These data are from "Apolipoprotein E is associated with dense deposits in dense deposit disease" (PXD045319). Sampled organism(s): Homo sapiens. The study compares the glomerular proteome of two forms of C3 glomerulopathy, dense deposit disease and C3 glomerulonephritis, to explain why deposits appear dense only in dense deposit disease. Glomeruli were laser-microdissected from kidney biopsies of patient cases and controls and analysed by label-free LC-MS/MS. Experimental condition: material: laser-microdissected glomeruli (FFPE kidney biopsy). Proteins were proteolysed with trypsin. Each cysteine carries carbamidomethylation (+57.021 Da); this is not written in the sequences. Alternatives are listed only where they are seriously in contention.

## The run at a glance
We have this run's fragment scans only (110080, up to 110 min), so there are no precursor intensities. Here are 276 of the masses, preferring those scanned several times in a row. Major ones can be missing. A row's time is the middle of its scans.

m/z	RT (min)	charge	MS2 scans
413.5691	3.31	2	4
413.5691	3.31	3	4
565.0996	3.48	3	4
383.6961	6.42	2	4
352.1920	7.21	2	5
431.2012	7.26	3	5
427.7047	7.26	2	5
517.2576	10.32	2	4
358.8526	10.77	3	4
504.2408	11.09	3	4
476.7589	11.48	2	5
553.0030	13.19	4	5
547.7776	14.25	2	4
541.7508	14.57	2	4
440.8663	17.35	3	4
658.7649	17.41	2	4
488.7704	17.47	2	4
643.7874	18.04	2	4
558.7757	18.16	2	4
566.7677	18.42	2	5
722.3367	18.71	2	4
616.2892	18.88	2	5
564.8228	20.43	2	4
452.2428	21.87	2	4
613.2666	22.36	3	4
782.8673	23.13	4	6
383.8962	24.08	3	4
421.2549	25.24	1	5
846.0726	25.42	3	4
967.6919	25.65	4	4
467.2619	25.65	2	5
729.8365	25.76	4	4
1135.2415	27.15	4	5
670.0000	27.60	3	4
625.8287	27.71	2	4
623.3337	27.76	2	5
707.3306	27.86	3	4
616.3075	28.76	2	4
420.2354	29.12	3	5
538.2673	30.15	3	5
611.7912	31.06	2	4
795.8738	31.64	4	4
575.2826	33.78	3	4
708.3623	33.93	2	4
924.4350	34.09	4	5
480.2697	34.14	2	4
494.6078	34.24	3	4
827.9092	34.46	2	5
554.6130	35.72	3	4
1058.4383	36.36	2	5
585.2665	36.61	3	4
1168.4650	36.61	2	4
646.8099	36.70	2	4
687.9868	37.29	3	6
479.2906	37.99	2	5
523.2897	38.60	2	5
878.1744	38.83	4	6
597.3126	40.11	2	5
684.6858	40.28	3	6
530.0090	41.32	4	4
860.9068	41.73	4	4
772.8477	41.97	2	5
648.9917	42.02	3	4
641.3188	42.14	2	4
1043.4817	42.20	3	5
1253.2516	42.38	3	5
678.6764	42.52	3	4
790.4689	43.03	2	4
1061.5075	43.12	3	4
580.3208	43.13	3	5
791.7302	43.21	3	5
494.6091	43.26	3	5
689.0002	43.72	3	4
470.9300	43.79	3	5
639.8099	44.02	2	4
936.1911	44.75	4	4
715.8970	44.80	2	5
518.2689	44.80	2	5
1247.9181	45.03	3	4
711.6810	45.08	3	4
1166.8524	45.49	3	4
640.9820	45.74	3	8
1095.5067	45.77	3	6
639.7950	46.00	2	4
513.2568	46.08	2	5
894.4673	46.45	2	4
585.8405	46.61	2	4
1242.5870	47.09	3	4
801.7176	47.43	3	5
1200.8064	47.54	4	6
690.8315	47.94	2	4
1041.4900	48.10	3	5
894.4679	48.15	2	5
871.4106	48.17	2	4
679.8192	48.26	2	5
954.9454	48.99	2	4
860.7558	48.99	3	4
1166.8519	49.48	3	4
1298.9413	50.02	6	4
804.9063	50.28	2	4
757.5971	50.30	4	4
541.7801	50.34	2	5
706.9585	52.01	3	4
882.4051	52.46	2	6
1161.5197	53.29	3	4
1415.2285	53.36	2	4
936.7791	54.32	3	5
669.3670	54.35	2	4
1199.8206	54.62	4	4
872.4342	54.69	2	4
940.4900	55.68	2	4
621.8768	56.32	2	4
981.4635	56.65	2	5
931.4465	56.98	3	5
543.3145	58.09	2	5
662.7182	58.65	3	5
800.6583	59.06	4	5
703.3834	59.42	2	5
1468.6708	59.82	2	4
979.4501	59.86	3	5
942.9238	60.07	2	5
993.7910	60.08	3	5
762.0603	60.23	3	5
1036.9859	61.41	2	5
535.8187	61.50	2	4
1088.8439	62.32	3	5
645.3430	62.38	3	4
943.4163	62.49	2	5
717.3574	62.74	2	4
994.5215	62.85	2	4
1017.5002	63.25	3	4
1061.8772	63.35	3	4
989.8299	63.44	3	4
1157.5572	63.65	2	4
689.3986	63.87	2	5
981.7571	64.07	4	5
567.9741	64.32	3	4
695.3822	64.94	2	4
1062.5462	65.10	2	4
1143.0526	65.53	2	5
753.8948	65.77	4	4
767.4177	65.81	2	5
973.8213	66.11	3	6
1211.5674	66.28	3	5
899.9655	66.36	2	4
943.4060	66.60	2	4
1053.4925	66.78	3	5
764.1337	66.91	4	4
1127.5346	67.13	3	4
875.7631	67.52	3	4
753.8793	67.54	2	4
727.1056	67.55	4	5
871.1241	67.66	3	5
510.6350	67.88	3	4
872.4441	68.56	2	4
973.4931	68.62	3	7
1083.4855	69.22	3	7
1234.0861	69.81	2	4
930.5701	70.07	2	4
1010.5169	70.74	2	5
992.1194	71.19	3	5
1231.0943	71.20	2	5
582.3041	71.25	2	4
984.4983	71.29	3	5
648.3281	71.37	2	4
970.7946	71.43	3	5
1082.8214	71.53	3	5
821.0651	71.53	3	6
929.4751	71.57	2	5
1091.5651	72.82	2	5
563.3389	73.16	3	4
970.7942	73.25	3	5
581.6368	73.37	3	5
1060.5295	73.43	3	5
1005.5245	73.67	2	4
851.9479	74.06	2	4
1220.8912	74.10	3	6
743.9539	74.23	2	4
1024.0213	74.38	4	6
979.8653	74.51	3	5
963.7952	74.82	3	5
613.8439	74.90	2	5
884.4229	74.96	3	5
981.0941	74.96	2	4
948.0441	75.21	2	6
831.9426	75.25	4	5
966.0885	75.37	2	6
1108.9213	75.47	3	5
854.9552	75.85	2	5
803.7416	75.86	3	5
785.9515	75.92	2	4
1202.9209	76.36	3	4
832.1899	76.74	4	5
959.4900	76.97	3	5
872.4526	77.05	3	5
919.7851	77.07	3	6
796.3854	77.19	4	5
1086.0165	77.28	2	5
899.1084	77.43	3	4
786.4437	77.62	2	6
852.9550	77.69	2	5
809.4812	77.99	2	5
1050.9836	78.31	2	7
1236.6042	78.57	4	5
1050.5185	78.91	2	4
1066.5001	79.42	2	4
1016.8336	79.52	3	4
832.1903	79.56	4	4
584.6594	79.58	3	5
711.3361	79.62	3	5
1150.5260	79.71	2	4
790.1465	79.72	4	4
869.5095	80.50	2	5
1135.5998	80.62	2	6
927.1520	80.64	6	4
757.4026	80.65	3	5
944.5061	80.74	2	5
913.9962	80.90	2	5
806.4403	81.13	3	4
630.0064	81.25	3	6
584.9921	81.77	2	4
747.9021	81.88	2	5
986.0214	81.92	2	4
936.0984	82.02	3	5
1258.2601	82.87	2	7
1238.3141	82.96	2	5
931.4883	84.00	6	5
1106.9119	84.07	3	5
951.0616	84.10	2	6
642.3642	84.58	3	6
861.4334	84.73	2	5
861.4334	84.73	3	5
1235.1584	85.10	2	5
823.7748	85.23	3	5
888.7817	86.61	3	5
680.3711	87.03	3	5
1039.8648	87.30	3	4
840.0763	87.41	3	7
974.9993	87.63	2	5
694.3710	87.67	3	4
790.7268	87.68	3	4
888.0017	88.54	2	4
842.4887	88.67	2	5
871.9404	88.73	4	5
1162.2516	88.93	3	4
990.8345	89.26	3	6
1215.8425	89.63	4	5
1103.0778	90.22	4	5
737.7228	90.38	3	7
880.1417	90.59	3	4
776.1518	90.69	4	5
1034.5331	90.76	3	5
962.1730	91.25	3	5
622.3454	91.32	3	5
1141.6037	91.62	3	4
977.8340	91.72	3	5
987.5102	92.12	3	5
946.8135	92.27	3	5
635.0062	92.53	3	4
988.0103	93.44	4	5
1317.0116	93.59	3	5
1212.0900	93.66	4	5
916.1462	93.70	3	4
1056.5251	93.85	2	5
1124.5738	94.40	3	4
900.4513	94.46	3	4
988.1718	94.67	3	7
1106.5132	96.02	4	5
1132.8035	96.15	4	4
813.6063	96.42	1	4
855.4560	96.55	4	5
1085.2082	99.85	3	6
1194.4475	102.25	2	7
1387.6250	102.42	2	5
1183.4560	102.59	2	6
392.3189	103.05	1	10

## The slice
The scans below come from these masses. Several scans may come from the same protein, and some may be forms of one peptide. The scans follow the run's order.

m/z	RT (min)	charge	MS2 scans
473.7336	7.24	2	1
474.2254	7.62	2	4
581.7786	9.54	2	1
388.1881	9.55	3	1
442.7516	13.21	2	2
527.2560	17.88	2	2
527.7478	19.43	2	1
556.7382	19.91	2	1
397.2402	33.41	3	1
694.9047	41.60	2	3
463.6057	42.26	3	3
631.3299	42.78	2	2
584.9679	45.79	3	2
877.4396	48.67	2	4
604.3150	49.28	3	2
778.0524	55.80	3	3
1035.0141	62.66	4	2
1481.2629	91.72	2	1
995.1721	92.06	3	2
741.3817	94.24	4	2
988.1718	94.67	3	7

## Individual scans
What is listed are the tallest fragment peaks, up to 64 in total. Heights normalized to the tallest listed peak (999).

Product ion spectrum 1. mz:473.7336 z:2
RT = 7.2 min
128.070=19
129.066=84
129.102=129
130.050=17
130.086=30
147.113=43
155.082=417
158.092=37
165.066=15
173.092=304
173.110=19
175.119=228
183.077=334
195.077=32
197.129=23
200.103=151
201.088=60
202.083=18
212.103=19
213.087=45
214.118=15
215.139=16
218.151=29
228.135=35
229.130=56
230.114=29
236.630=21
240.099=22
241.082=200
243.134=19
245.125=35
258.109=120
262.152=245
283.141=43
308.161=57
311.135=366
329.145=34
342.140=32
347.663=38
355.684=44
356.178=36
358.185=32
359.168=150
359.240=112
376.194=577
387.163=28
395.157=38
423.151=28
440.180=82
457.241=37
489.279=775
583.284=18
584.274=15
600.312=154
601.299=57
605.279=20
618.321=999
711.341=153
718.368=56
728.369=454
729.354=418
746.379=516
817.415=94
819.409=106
Sequence: EAQELNSR (secure, 99%)
From: Laminin subunit alpha-5 (LAMA5, O15230)
Assigned peaks: 175.119: y1 +R, 262.152: y2 +S, 376.194: y3 +N, 489.279: y4 +L, 618.321: y5 +E, 746.379: y6 +Q, 817.415: y7 +A, 201.088: b2 +EA, 329.145: b3 +Q, 158.092: y1-NH3, 245.125: y2-NH3, 358.185: y3-H2O, 359.168: y3-NH3, 236.630: y4-NH3++, 600.312: y5-H2O, 601.299: y5-NH3, 728.369: y6-H2O, 729.354: y6-NH3, 183.077: b2-H2O, 311.135: b3-H2O, 440.180: b4-H2O, 173.092: a2, 200.103: int. AQ, 202.083: int. NS, 215.139: int. EL-CO, 228.135: int. LN, 230.114: int. QE-CO, 240.099: int. QE-H2O, 243.134: int. EL, 258.109: int. QE

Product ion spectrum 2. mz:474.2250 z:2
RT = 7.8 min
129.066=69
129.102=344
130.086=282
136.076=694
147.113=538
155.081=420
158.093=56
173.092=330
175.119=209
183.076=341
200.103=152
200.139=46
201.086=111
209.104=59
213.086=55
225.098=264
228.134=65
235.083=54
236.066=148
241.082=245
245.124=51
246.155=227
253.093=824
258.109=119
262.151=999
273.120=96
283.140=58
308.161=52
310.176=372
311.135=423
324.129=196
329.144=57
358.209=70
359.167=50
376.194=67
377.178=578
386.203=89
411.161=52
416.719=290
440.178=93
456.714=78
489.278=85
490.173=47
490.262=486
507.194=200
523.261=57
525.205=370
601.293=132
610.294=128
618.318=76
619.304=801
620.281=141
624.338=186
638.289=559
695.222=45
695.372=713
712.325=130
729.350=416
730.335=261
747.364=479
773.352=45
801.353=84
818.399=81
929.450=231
Against scan 1, this peptide measures about 0.98 Da heavier. Recurring here: scan 1's b2, b3, y1 and y2. Shifted by that mass: that scan's y3 to 377.178, y4 to 490.262, y5 to 619.304, y6 to 747.364, y7 to 818.399.
Sequence: EAQELN(+0.98)SR (secure, 99%)
From: Laminin subunit alpha-5 (LAMA5, O15230)
Assigned peaks: 175.119: y1 +R, 262.151: y2 +S, 377.178: y3 +N(+0.98), 490.262: y4 +L, 619.304: y5 +E, 747.364: y6 +Q, 818.399: y7 +A, 201.086: b2 +EA, 329.144: b3 +Q, 158.093: y1-NH3, 245.124: y2-NH3, 359.167: y3-H2O, 601.293: y5-H2O, 729.350: y6-H2O, 730.335: y6-NH3, 183.076: b2-H2O, 311.135: b3-H2O, 440.178: b4-H2O, 173.092: a2

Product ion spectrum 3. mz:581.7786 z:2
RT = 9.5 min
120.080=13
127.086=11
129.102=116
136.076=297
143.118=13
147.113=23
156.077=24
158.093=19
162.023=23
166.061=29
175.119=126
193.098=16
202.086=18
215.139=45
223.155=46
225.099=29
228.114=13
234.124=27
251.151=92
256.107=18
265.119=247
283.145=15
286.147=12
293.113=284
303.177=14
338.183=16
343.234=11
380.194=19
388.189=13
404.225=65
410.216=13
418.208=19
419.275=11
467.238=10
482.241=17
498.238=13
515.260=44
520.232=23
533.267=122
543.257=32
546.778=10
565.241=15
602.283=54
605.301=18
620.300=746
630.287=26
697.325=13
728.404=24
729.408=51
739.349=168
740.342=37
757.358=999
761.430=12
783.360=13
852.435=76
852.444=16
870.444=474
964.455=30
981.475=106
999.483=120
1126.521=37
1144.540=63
Sequence: YELHSETQR (secure, 99%)
From: Laminin subunit alpha-5 (LAMA5, O15230)
Assigned peaks: 175.119: y1 +R, 303.177: y2 +Q, 404.225: y3 +T, 533.267: y4 +E, 620.300: y5 +S, 757.358: y6 +H, 870.444: y7 +L, 999.483: y8 +E, 293.113: b2 +YE, 543.257: b4 +LH, 630.287: b5 +S, 158.093: y1-NH3, 515.260: y4-H2O, 739.349: y6-H2O, 852.435: y7-H2O, 981.475: y8-H2O, 388.189: b3-H2O, 265.119: a2, 223.155: int. LH-CO, 225.099: int. HS, 251.151: int. LH, 338.183: int. LHS, 380.194: int. ELH, 136.076: imm(Y)

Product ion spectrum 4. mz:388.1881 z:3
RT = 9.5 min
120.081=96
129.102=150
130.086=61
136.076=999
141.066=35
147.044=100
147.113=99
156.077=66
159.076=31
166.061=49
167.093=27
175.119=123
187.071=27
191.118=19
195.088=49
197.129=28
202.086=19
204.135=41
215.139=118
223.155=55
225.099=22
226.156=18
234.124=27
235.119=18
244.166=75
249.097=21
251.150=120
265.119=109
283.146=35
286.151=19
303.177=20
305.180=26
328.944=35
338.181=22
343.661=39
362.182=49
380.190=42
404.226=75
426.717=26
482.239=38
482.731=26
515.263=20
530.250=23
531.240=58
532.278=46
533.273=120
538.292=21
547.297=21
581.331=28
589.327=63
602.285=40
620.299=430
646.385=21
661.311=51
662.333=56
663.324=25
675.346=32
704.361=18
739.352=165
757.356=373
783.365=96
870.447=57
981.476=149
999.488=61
The same neutral mass as scan 3, in a different charge state and at about the same time. Recurring here: scan 3's y1, y2, y3, y4, y5, y6, y7 and y8.
Sequence: YELHSETQR (secure, 99%)
From: Laminin subunit alpha-5 (LAMA5, O15230)
Assigned peaks: 175.119: y1 +R, 303.177: y2 +Q, 404.226: y3 +T, 533.273: y4 +E, 620.299: y5 +S, 757.356: y6 +H, 870.447: y7 +L, 999.488: y8 +E, 286.151: y2-NH3, 515.263: y4-H2O, 602.285: y5-H2O, 739.352: y6-H2O, 426.717: y7-H2O++, 981.476: y8-H2O, 265.119: a2, 223.155: int. LH-CO, 225.099: int. HS, 251.150: int. LH, 338.181: int. LHS, 362.182: int. ELH-H2O, 380.190: int. ELH, 136.076: imm(Y)

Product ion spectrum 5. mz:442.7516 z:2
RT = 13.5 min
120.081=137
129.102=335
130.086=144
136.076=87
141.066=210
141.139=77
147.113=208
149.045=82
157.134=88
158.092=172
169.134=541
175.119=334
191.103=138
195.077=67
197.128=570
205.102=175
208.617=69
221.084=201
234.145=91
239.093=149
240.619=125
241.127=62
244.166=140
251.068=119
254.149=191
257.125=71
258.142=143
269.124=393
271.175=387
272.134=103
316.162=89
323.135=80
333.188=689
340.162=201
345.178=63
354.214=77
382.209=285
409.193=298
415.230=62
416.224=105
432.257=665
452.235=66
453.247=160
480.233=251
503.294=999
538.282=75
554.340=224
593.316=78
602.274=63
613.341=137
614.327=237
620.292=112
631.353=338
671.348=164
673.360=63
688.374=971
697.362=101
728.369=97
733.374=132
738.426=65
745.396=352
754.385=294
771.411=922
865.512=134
Sequence: (+26.02)-LGGQAVGTR (probable, 90%)
From: Laminin subunit alpha-5 (LAMA5, O15230)
Assigned peaks: 175.119: y1 +R, 333.188: y3 +GT, 432.257: y4 +V, 503.294: y5 +A, 631.353: y6 +Q, 688.374: y7 +G, 745.396: y8 +G, 197.128: b2 +(+26.02)-LG, 254.149: b3 +G, 382.209: b4 +Q, 453.247: b5 +A, 158.092: y1-NH3, 316.162: y3-NH3, 415.230: y4-NH3, 613.341: y6-H2O, 614.327: y6-NH3, 671.348: y7-NH3, 728.369: y8-NH3, 169.134: a2, 354.214: a4, 257.125: int. GQA, 258.142: int. VGT

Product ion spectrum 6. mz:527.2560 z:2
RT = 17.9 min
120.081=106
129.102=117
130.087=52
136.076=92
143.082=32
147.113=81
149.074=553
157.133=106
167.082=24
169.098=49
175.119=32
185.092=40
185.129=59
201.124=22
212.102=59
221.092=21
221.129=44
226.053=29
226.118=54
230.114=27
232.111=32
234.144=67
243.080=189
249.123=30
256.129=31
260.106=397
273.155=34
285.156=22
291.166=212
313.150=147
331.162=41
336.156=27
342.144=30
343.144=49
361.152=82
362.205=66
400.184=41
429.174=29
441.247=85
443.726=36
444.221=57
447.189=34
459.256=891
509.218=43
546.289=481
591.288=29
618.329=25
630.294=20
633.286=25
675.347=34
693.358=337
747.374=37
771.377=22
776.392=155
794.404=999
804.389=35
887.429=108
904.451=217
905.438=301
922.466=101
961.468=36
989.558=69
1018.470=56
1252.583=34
Sequence: MQTFSPAGSK (secure, 99%)
From: Laminin subunit alpha-5 (LAMA5, O15230)
Assigned peaks: 147.113: y1 +K, 234.144: y2 +S, 291.166: y3 +G, 362.205: y4 +A, 459.256: y5 +P, 546.289: y6 +S, 693.358: y7 +F, 794.404: y8 +T, 922.466: y9 +Q, 260.106: b2 +MQ, 361.152: b3 +T, 129.102: y1-H2O, 130.087: y1-NH3, 273.155: y3-H2O, 441.247: y5-H2O, 221.129: y5-H2O++, 675.347: y7-H2O, 776.392: y8-H2O, 904.451: y9-H2O, 905.438: y9-NH3, 243.080: b2-NH3, 343.144: b3-H2O, 232.111: a2, 167.082: int. SP-H2O, 169.098: int. PA, 185.092: int. SP, 212.102: int. QT-H2O, 226.118: int. PAG, 230.114: int. QT, 249.123: int. TF, 256.129: int. SPA, 313.150: int. SPAG, 336.156: int. TFS, 120.081: imm(F)

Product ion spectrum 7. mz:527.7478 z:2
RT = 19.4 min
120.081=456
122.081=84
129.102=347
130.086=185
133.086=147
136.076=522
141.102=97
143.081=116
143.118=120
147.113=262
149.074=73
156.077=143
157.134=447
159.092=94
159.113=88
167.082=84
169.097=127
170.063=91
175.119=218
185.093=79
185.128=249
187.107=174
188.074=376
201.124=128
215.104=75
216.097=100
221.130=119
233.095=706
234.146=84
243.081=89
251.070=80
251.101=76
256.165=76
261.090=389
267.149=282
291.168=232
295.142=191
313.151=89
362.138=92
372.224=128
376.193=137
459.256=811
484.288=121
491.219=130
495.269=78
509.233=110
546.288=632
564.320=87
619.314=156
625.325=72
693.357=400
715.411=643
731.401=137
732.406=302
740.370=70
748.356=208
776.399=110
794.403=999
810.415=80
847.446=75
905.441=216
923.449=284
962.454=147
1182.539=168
Compared with scan 6, this peptide measures about 0.98 Da heavier. Recurring here: that scan's y1, y2, y3, y5, y6, y7 and y8. Moved by the same mass: scan 6's b2 to 261.090, b3 to 362.138, y9 to 923.449.
Sequence: MQ(+0.98)TFSPAGSK (secure, 99%)
From: Laminin subunit alpha-5 (LAMA5, O15230)
Assigned peaks: 147.113: y1 +K, 234.146: y2 +S, 291.168: y3 +G, 459.256: y5 +PA, 546.288: y6 +S, 693.357: y7 +F, 794.403: y8 +T, 923.449: y9 +Q(+0.98), 261.090: b2 +MQ(+0.98), 362.138: b3 +T, 129.102: y1-H2O, 130.086: y1-NH3, 221.130: y5-H2O++, 776.399: y8-H2O, 905.441: y9-H2O, 243.081: b2-H2O, 233.095: a2, 141.102: int. PA-CO, 167.082: int. SP-H2O, 169.097: int. PA, 185.093: int. SP, 216.097: int. AGS, 313.151: int. SPAG, 120.081: imm(F)

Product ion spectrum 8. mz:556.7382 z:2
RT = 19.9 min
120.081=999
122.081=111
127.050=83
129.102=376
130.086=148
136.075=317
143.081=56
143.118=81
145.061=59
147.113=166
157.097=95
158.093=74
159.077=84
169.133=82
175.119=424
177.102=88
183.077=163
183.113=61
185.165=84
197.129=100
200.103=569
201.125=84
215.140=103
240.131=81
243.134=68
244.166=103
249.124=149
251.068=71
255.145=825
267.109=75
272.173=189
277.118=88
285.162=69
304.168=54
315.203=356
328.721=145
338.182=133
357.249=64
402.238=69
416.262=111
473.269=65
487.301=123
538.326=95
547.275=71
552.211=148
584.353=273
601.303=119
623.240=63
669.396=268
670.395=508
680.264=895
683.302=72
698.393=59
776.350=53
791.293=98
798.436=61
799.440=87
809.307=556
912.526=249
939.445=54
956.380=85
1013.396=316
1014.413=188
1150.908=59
Sequence: not identified

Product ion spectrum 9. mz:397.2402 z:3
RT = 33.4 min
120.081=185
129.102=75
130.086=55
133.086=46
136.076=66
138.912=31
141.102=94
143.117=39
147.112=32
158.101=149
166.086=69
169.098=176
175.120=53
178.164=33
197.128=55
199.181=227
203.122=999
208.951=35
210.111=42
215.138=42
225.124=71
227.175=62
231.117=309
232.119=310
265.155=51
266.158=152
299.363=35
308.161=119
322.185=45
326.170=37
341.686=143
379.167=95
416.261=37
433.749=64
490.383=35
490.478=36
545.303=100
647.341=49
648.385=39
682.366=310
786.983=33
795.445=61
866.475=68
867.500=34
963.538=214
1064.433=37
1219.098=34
Sequence: LLPAIHEQLR (secure, 99%)
From: Laminin subunit alpha-5 (LAMA5, O15230)
Assigned peaks: 175.120: y1 +R, 416.261: y3 +QL, 545.303: y4 +E, 682.366: y5 +H, 341.686: y5++, 795.445: y6 +I, 866.475: y7 +A, 433.749: y7++, 963.538: y8 +P, 227.175: b2 +LL, 199.181: a2, 322.185: int. AIH

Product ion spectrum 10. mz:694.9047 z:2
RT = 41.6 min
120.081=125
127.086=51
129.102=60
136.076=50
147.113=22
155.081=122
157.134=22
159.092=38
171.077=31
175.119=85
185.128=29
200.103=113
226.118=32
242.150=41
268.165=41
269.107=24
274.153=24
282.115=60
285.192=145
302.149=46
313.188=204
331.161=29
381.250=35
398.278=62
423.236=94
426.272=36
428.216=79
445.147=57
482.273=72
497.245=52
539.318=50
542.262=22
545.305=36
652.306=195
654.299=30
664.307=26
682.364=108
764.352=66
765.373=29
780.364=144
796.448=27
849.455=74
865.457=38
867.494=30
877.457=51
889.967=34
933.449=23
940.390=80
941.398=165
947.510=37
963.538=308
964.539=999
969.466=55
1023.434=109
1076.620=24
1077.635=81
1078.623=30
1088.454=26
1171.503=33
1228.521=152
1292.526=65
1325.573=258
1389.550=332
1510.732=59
Against scan 9, the neutral mass is about 199.10 Da heavier. Recurring here: that scan's y1, y4, y5 and y8. Shifted by that mass: that scan's b2 to 426.272 (b5 here).
Sequence: AGALLPAIHEQLR (secure, 99%)
From: Laminin subunit alpha-5 (LAMA5, O15230)
Assigned peaks: 175.119: y1 +R, 545.305: y4 +EQL, 682.364: y5 +H, 963.538: y8 +PAI, 482.273: y8++, 1076.620: y9 +L, 200.103: b3 +AGA, 313.188: b4 +L, 426.272: b5 +L, 849.455: y7-NH3, 285.192: a4, 398.278: a5

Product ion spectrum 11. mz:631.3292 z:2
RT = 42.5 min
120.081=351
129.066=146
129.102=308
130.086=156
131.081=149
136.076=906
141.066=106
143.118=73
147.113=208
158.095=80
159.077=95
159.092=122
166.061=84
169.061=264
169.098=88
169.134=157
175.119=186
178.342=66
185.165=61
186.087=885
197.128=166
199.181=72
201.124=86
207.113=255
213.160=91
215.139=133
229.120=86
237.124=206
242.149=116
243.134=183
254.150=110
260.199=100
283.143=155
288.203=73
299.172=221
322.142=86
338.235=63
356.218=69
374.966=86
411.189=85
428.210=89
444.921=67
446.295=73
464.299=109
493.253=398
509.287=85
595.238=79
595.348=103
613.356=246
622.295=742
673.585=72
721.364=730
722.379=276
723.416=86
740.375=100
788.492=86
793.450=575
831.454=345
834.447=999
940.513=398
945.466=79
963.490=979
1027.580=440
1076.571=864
Sequence: GQLQ(+0.98)LVEGNFR (secure, 99%)
From: Laminin subunit alpha-5 (LAMA5, O15230)
Assigned peaks: 175.119: y1 +R, 493.253: y4 +GNF, 622.295: y5 +E, 721.364: y6 +V, 834.447: y7 +L, 963.490: y8 +Q(+0.98), 1076.571: y9 +L, 186.087: b2 +GQ, 299.172: b3 +L, 428.210: b4 +Q(+0.98), 169.061: b2-NH3, 411.189: b4-NH3, 158.095: a2, 185.165: int. LV-CO, 201.124: int. VE-CO, 213.160: int. LV, 215.139: int. LQ(+0.98)-CO, 229.120: int. VE, 242.149: int. QL, 243.134: int. LQ(+0.98), 356.218: int. LQ(+0.98)L, 120.081: imm(F)

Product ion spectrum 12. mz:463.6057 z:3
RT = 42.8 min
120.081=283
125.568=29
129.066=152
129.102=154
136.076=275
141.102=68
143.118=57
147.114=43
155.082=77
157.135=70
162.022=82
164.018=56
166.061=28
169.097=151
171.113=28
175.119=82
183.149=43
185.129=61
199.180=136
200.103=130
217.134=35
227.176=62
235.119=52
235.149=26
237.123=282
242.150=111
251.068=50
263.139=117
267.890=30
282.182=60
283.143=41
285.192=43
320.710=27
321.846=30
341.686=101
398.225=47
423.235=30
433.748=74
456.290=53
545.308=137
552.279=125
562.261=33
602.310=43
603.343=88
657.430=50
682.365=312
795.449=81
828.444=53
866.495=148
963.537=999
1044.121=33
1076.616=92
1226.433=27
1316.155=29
Same neutral mass as scan 10, in a different charge state. Shared peaks include scan 10's b3, y1, y4, y5, y8 and y9.
Sequence: AGALLPAIHEQLR (secure, 99%)
From: Laminin subunit alpha-5 (LAMA5, O15230)
Assigned peaks: 175.119: y1 +R, 545.308: y4 +EQL, 682.365: y5 +H, 341.686: y5++, 795.449: y6 +I, 398.225: y6++, 866.495: y7 +A, 433.748: y7++, 963.537: y8 +P, 1076.616: y9 +L, 129.066: b2 +AG, 200.103: b3 +A, 141.102: int. PA-CO, 157.135: int. AL-CO, 169.097: int. PA, 185.129: int. AL, 199.180: int. LL-CO, 227.176: int. LL, 242.150: int. QL, 282.182: int. LPA

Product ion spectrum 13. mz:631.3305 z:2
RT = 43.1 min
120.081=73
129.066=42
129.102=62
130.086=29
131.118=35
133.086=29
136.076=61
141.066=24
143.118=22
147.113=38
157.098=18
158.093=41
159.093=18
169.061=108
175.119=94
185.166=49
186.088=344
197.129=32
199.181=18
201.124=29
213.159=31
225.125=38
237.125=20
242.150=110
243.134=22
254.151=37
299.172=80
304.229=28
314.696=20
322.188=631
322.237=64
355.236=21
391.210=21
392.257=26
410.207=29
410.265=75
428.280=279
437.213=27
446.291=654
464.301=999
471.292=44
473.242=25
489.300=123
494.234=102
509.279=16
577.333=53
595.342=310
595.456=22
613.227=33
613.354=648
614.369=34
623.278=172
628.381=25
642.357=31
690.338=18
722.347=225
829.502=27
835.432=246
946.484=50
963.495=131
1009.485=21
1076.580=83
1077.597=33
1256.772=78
Same precursor as scan 11. A modification may sit on another residue here, which would move the fragments between the two sites. Recurring here: that scan's b2, b3, y1, y8 and y9.
Sequence: GQLQLVEGN(+0.98)FR (secure, 99%)
From: Laminin subunit alpha-5 (LAMA5, O15230)
Assigned peaks: 175.119: y1 +R, 322.188: y2 +F, 437.213: y3 +N(+0.98), 494.234: y4 +G, 623.278: y5 +E, 722.347: y6 +V, 835.432: y7 +L, 963.495: y8 +Q, 1076.580: y9 +L, 186.088: b2 +GQ, 299.172: b3 +L, 473.242: y8-H2O++, 169.061: b2-NH3, 410.207: b4-NH3, 158.093: a2, 355.236: int. LQL, 120.081: imm(F)

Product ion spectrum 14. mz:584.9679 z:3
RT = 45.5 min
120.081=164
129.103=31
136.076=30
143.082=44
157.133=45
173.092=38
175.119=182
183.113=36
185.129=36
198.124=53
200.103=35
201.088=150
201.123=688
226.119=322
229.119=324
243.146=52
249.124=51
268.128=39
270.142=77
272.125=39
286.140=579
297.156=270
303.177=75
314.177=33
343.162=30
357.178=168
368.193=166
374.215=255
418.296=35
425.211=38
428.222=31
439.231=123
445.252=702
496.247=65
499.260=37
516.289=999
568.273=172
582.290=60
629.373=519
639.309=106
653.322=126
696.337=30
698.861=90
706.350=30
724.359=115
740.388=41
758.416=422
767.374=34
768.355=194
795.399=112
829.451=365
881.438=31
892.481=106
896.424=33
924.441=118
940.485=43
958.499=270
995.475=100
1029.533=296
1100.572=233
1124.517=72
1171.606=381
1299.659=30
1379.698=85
Sequence: DLGAPQAAAEAELAAAQR (secure, 99%)
From: Laminin subunit alpha-5 (LAMA5, O15230)
Assigned peaks: 175.119: y1 +R, 303.177: y2 +Q, 374.215: y3 +A, 445.252: y4 +A, 516.289: y5 +A, 629.373: y6 +L, 758.416: y7 +E, 829.451: y8 +A, 958.499: y9 +E, 1029.533: y10 +A, 1100.572: y11 +A, 1171.606: y12 +A, 1299.659: y13 +Q, 698.861: y14++ +P, 229.119: b2 +DL, 286.140: b3 +G, 357.178: b4 +A, 582.290: b6 +PQ, 653.322: b7 +A, 724.359: b8 +A, 795.399: b9 +A, 924.441: b10 +E, 995.475: b11 +A, 1124.517: b12 +E, 428.222: y4-NH3, 499.260: y5-NH3, 940.485: y9-H2O, 268.128: b3-H2O, 706.350: b8-H2O, 201.123: a2, 143.082: int. AA, 157.133: int. LA-CO, 173.092: int. AE-CO, 185.129: int. LA, 198.124: int. PQ-CO, 200.103: int. QA, 201.088: int. AE, 226.119: int. PQ, 272.125: int. AAE, 297.156: int. APQ, 343.162: int. AAAE, 368.193: int. APQA, 439.231: int. PQAAA, 568.273: int. PQAAAE

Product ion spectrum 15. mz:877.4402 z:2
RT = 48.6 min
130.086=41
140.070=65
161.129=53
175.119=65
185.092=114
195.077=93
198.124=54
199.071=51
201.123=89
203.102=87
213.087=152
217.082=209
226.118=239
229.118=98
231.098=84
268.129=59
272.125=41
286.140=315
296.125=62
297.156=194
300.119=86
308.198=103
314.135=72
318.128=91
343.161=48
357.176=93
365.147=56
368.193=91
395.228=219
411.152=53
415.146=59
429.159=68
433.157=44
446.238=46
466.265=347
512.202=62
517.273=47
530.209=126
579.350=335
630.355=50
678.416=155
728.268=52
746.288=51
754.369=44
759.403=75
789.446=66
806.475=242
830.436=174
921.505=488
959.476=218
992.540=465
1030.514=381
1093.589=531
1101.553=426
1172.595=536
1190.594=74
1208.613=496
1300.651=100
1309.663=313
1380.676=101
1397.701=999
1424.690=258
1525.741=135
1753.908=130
Compared with scan 14, the neutral mass is about 0.98 Da heavier. Shared peaks include that scan's b2, b3, b4 and y1. Moved by the same mass: that scan's y4 to 446.238, y5 to 517.273, y6 to 630.355, y7 to 759.403, y8 to 830.436.
Sequence: DLGAPQAAAEAELAAAQ(+0.98)R (secure, 98%)
From: Laminin subunit alpha-5 (LAMA5, O15230)
Assigned peaks: 175.119: y1 +R, 446.238: y4 +AAQ(+0.98), 517.273: y5 +A, 630.355: y6 +L, 759.403: y7 +E, 830.436: y8 +A, 959.476: y9 +E, 1030.514: y10 +A, 1101.553: y11 +A, 1172.595: y12 +A, 1300.651: y13 +Q, 1397.701: y14 +P, 229.118: b2 +DL, 286.140: b3 +G, 357.176: b4 +A, 1380.676: y14-NH3, 754.369: y16-H2O++, 268.129: b3-H2O, 201.123: a2, 226.118: int. GAP, 272.125: int. AAE, 297.156: int. APQ, 343.161: int. AAAE, 368.193: int. APQA

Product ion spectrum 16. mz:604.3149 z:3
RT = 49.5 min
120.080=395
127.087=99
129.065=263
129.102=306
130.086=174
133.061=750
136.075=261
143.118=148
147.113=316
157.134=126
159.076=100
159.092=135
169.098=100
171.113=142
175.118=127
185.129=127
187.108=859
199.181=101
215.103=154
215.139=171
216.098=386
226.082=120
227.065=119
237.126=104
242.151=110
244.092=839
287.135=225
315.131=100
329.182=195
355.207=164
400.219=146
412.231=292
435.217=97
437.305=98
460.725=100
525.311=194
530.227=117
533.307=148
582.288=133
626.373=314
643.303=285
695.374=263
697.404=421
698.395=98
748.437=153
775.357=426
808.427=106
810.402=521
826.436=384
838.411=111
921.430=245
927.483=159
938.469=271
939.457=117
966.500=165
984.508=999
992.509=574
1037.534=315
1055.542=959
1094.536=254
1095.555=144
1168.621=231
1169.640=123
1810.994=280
Sequence: DQASQLLAGTEATLGHAK (secure, 99%)
From: Laminin subunit alpha-5 (LAMA5, O15230)
Assigned peaks: 147.113: y1 +K, 355.207: y3 +HA, 412.231: y4 +G, 525.311: y5 +L, 626.373: y6 +T, 697.404: y7 +A, 826.436: y8 +E, 927.483: y9 +T, 984.508: y10 +G, 1055.542: y11 +A, 1168.621: y12 +L, 244.092: b2 +DQ, 315.131: b3 +A, 530.227: b5 +SQ, 643.303: b6 +L, 129.102: y1-H2O, 130.086: y1-NH3, 808.427: y8-H2O, 966.500: y10-H2O, 1037.534: y11-H2O, 226.082: b2-H2O, 227.065: b2-NH3, 810.402: b8-NH3, 216.098: a2, 287.135: a3, 129.065: int. AG, 143.118: int. LG-CO, 157.134: int. LA-CO, 159.076: int. AS, 171.113: int. LG, 185.129: int. LA, 215.139: int. TL, 242.151: int. QL, 329.182: int. SQL, 400.219: int. ASQL

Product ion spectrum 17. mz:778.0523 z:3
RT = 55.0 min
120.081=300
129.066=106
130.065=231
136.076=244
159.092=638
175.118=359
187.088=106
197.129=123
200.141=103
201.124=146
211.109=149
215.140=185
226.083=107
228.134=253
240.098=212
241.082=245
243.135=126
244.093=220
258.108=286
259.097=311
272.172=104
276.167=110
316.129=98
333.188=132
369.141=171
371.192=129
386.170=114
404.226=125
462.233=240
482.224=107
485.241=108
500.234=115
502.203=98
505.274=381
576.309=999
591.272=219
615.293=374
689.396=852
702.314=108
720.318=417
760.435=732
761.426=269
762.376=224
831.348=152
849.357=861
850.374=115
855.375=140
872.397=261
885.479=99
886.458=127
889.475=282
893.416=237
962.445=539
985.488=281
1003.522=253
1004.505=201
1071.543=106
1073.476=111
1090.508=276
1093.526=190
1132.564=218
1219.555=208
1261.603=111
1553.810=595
Sequence: VQEQLSSLWEENQ(+0.98)ALATQTR (probable, 95%)
From: Laminin subunit alpha-5 (LAMA5, O15230)
Assigned peaks: 175.118: y1 +R, 276.167: y2 +T, 404.226: y3 +Q, 505.274: y4 +T, 576.309: y5 +A, 689.396: y6 +L, 760.435: y7 +A, 889.475: y8 +Q(+0.98), 1003.522: y9 +N, 1132.564: y10 +E, 1261.603: y11 +E, 228.134: b2 +VQ, 485.241: b4 +EQ, 885.479: b8, 1071.543: b9 +W, 211.109: b2-NH3, 200.141: a2, 371.192: int. EQL, 386.170: int. QEQ, 159.092: imm(W)

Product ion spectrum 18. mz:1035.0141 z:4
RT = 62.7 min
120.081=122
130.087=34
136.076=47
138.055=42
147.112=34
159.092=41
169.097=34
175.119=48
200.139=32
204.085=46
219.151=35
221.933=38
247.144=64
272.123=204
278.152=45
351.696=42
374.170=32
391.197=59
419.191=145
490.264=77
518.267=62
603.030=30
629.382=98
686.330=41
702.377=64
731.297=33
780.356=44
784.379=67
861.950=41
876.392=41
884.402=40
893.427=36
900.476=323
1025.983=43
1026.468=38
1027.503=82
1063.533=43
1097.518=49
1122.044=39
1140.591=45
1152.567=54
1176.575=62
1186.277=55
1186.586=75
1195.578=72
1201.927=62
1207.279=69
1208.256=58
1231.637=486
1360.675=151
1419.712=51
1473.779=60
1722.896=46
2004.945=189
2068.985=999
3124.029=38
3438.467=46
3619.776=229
Sequence: GDVFVPM(+15.99)ESRPDVVLQGNQMSITFLEPAYPTPGHVHR (favoured, 70%); GDVFVPMESRPDVVLQGNQM(+15.99)SITFLEPAYPTPGHVHR (outside chance, 15%)
The peaks do not settle the modification site.
From: Laminin subunit alpha-5 (LAMA5, O15230)
Assigned peaks for the first candidate: 175.119: y1 +R, 702.377: y6, 351.696: y6++, 900.476: y8 +PT, 1063.533: y9 +Y, 1231.637: y11 +PA, 1360.675: y12 +E, 1473.779: y13 +L, 1176.575: y21++, 3619.776: y32, 1207.279: y32+++, 272.123: b3 +GDV, 419.191: b4 +F, 518.267: b5 +V, 391.197: a4, 490.264: a5, 169.097: int. PA, 219.151: int. VF-CO, 247.144: int. VF, 120.081: imm(F), 136.076: imm(Y)

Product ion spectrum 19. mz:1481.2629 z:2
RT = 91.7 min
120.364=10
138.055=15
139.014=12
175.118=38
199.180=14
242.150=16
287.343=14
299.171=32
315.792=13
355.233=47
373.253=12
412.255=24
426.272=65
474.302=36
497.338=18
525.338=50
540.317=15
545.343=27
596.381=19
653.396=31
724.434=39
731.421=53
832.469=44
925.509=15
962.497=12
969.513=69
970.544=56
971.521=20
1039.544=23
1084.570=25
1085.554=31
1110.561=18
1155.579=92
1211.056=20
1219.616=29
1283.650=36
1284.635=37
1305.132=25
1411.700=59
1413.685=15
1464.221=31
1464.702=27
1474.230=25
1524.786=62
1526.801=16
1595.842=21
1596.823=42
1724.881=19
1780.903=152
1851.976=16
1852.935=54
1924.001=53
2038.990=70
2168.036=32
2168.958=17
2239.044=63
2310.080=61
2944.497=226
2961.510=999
Sequence: ILQAVQAAEDAAGQALQQADHTWATVVR (secure, 99%)
From: Laminin subunit alpha-5 (LAMA5, O15230)
Assigned peaks: 175.118: y1 +R, 373.253: y3 +VV, 474.302: y4 +T, 545.343: y5 +A, 731.421: y6 +W, 832.469: y7 +T, 969.513: y8 +H, 1084.570: y9 +D, 1155.579: y10 +A, 1283.650: y11 +Q, 1411.700: y12 +Q, 1524.786: y13 +L, 1595.842: y14 +A, 1780.903: y16 +GQ, 1851.976: y17 +A, 355.233: b3 +ILQ, 426.272: b4 +A, 525.338: b5 +V, 653.396: b6 +Q, 724.434: b7 +A, 1039.544: b10 +AED, 1110.561: b11 +A, 199.180: a2, 2961.510: precursor, 299.171: int. QAV, 412.255: int. LQAV

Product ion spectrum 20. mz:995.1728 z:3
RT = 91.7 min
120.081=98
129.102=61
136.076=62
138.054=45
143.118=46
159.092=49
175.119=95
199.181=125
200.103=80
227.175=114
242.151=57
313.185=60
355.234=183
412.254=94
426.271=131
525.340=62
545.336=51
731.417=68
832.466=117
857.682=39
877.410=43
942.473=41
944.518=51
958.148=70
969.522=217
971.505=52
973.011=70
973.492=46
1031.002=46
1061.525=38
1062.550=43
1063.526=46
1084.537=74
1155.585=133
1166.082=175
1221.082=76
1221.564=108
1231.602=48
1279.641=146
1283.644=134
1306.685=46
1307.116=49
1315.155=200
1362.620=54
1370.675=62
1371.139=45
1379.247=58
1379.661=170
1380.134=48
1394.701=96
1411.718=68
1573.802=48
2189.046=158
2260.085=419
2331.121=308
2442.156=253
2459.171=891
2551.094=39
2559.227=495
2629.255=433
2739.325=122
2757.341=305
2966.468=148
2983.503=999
Relative to scan 19, the neutral mass is about 21.99 Da heavier. Recurring here: that scan's y1, y5, y6, y7, y8, y10, y11 and y12. Shifted by that mass: scan 19's b10 to 1061.525.
Sequence: ILQAVQAAEDAAGQALQQADHTWATVVR and a sodium ion in place of a proton (+21.982 Da), position not fixed by the fragments (probable, 90%)
From: Laminin subunit alpha-5 (LAMA5, O15230)
Assigned peaks: 175.119: y1 +R, 545.336: y5, 731.417: y6 +W, 832.466: y7 +T, 969.522: y8 +H, 1084.537: y9 +D, 1155.585: y10 +A, 1283.644: y11 +Q, 1411.718: y12 +Q, 2189.046: y20, 2260.085: y21 +A, 2331.121: y22 +A, 2459.171: y23 +Q, 1279.641: y24++ +V, 2629.255: y25 +A, 1315.155: y25++, 2757.341: y26 +Q, 227.175: b2 +IL, 355.234: b3 +Q, 426.271: b4 +A, 525.340: b5 +V, 1061.525: b10, 1394.701: y12-NH3, 2442.156: y23-NH3, 1221.082: y23-H2O++, 1221.564: y23-NH3++, 2739.325: y26-H2O, 1370.675: b14-H2O, 199.181: a2, 2983.503: precursor, 200.103: int. QA, 242.151: int. LQ, 313.185: int. LQA, 412.254: int. LQAV, 159.092: imm(W)

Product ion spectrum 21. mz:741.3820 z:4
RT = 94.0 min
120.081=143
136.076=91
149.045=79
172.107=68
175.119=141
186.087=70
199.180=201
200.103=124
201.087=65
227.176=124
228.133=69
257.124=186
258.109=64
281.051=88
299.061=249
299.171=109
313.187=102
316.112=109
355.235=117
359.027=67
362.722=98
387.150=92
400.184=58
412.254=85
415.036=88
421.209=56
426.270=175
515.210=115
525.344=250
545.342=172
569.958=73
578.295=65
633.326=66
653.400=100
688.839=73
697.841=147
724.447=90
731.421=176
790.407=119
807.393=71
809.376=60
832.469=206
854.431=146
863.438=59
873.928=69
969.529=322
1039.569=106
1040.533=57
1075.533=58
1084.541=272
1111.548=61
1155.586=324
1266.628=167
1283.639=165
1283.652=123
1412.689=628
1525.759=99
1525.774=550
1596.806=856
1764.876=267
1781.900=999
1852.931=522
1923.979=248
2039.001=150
Compared with scan 19, this peptide measures about 0.99 Da heavier. Recurring here: that scan's b6, y1, y5, y6, y7, y8, y10 and y11. Moved by the same mass: that scan's y12 to 1412.689, y13 to 1525.774, y14 to 1596.806, y16 to 1781.900, y17 to 1852.931.
Sequence: ILQAVQAAEDAAGQALQ(+0.98)QADHTWATVVR (favoured, 80%); ILQAVQAAEDAAGQ(+0.98)ALQQADHTWATVVR (outside chance, 10%)
The peaks do not settle the modification site.
From: Laminin subunit alpha-5 (LAMA5, O15230)
Assigned peaks for the first candidate: 175.119: y1 +R, 545.342: y5, 731.421: y6 +W, 832.469: y7 +T, 969.529: y8 +H, 1155.586: y10 +AD, 578.295: y10++, 1283.652: y11 +Q, 1412.689: y12 +Q(+0.98), 1525.774: y13 +L, 1596.806: y14 +A, 1781.900: y16 +GQ, 1852.931: y17 +A, 1923.979: y18 +A, 2039.001: y19 +D, 227.176: b2 +IL, 355.235: b3 +Q, 426.270: b4 +A, 525.344: b5 +V, 653.400: b6 +Q, 1266.628: y11-NH3, 633.326: y11-H2O++, 697.841: y12-H2O++, 790.407: y14-NH3++, 854.431: y15-NH3++, 1764.876: y16-NH3, 199.180: a2, 172.107: int. QA-CO, 186.087: int. GQ, 200.103: int. QA, 201.087: int. AE, 228.133: int. VQ, 257.124: int. AGQ, 258.109: int. Q(+0.98)Q, 299.171: int. QAV, 313.187: int. LQA, 316.112: int. AED, 387.150: int. AAED, 400.184: int. QAAE, 412.254: int. LQAV

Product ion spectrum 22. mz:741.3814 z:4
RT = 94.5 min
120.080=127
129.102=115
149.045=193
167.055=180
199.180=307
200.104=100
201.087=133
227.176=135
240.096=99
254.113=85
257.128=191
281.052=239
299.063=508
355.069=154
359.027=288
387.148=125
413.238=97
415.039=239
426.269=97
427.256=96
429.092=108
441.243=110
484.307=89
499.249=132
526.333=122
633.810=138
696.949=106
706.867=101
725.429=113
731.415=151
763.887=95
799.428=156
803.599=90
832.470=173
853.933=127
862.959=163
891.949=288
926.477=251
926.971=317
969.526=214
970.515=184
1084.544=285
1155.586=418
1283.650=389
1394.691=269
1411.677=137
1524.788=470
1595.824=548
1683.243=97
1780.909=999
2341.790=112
Against scan 19, this peptide measures about 0.99 Da heavier. The peaks in common include that scan's y6, y7, y8, y10, y11, y13, y14 and y16. Moved by the same mass: scan 19's b4 to 427.256, b5 to 526.333, b7 to 725.429.
Sequence: ILQ(+0.98)AVQAAEDAAGQALQQADHTWATVVR (favoured, 75%); ILQAVQ(+0.98)AAEDAAGQALQQADHTWATVVR (outside chance, 20%)
The peaks do not settle the modification site.
From: Laminin subunit alpha-5 (LAMA5, O15230)
Assigned peaks for the first candidate: 731.415: y6, 832.470: y7 +T, 969.526: y8 +H, 1084.544: y9 +D, 1155.586: y10 +A, 1283.650: y11 +Q, 1524.788: y13 +LQ, 1595.824: y14 +A, 1780.909: y16 +GQ, 926.477: y17++ +A, 227.176: b2 +IL, 427.256: b4 +Q(+0.98)A, 526.333: b5 +V, 725.429: b7 +QA, 1394.691: b27++, 633.810: y11-NH3++, 853.933: y15-NH3++, 199.180: a2, 200.104: int. QA, 201.087: int. Q(+0.98)A, 387.148: int. AAED, 413.238: int. LQ(+0.98)AV, 441.243: int. QALQ, 926.971: y17++ isotope

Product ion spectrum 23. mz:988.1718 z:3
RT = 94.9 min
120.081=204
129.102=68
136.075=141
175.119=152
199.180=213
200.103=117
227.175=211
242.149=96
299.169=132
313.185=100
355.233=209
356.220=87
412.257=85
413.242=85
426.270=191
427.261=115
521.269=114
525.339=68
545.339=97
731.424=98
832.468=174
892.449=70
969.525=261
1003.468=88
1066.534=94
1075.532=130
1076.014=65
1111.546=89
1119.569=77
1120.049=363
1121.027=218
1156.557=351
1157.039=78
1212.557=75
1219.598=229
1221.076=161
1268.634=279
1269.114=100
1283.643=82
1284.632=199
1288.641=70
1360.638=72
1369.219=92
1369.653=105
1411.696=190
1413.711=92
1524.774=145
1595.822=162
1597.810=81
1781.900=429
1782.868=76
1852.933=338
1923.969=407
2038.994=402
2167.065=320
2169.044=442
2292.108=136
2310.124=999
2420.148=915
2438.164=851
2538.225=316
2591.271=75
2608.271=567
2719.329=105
Compared with scan 19, this peptide measures about 0.98 Da heavier. Recurring here: scan 19's y5, y6, y7, y8, y11, y12, y13 and y14. Moved by the same mass: that scan's y16 to 1781.900, y17 to 1852.933.
Sequence: ILQAVQAAEDAAGQ(+0.98)ALQQADHTWATVVR (probable, 95%)
From: Laminin subunit alpha-5 (LAMA5, O15230)
Assigned peaks: 175.119: y1 +R, 545.339: y5, 731.424: y6 +W, 832.468: y7 +T, 969.525: y8 +H, 1283.643: y11 +QAD, 1411.696: y12 +Q, 1524.774: y13 +L, 1595.822: y14 +A, 1781.900: y16 +GQ(+0.98), 1852.933: y17 +A, 1923.969: y18 +A, 2038.994: y19 +D, 1120.049: y21++ +AE, 2310.124: y22 +A, 2438.164: y23 +Q, 1219.598: y23++, 1269.114: y24++ +V, 2608.271: y25 +A, 227.175: b2 +IL, 355.233: b3 +Q, 426.270: b4 +A, 525.339: b5 +V, 1066.534: y9-H2O, 1075.532: y20-H2O++, 1076.014: y20-NH3++, 2292.108: y22-H2O, 2420.148: y23-H2O, 2591.271: y25-NH3, 2719.329: y26-NH3, 199.180: a2, 200.103: int. QA, 242.149: int. LQ, 299.169: int. QAV, 313.185: int. LQA, 412.257: int. LQAV

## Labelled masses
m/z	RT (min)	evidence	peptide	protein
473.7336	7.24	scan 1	EAQELNSR	LAMA5
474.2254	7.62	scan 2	EAQELN(+0.98)SR	LAMA5
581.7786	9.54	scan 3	YELHSETQR	LAMA5
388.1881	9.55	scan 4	YELHSETQR	LAMA5
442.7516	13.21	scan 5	(+26.02)-LGGQAVGTR	LAMA5
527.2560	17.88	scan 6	MQTFSPAGSK	LAMA5
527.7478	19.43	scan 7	MQ(+0.98)TFSPAGSK	LAMA5
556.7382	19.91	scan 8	not assigned	-
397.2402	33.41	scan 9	LLPAIHEQLR	LAMA5
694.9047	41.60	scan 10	AGALLPAIHEQLR	LAMA5
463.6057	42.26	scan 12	AGALLPAIHEQLR	LAMA5
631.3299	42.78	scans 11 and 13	GQLQ(+0.98)LVEGNFR	LAMA5
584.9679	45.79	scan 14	DLGAPQAAAEAELAAAQR	LAMA5
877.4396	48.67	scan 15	DLGAPQAAAEAELAAAQ(+0.98)R	LAMA5
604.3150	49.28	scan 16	DQASQLLAGTEATLGHAK	LAMA5
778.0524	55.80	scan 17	VQEQLSSLWEENQ(+0.98)ALATQTR	LAMA5
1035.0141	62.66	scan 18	GDVFVPM(+15.99)ESRPDVVLQGNQMSITFLEPAYPTPGHVHR (site uncertain)	LAMA5
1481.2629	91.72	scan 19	ILQAVQAAEDAAGQALQQADHTWATVVR	LAMA5
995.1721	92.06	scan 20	ILQAVQAAEDAAGQALQQADHTWATVVR with a sodium ion in place of a proton (+21.982 Da); the site is not settled	LAMA5
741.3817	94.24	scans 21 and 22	ILQAVQAAEDAAGQALQ(+0.98)QADHTWATVVR (site uncertain)	LAMA5
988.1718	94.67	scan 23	ILQAVQAAEDAAGQ(+0.98)ALQQADHTWATVVR	LAMA5

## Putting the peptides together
- Scans 1, 2, 3, 4, 5, 6, 7, 9, 10, 11, 12, 13, 14, 15, 16, 17, 18, 19, 20, 21, 22 and 23: 12 peptides of Laminin subunit alpha-5 (LAMA5, O15230). These scans cover residues 1714-1770, 2181-2193, 2250-2276, 2330-2347, 2352-2371, 2397-2404, 2472-2481 and 2528-2555 of its 3695 residues.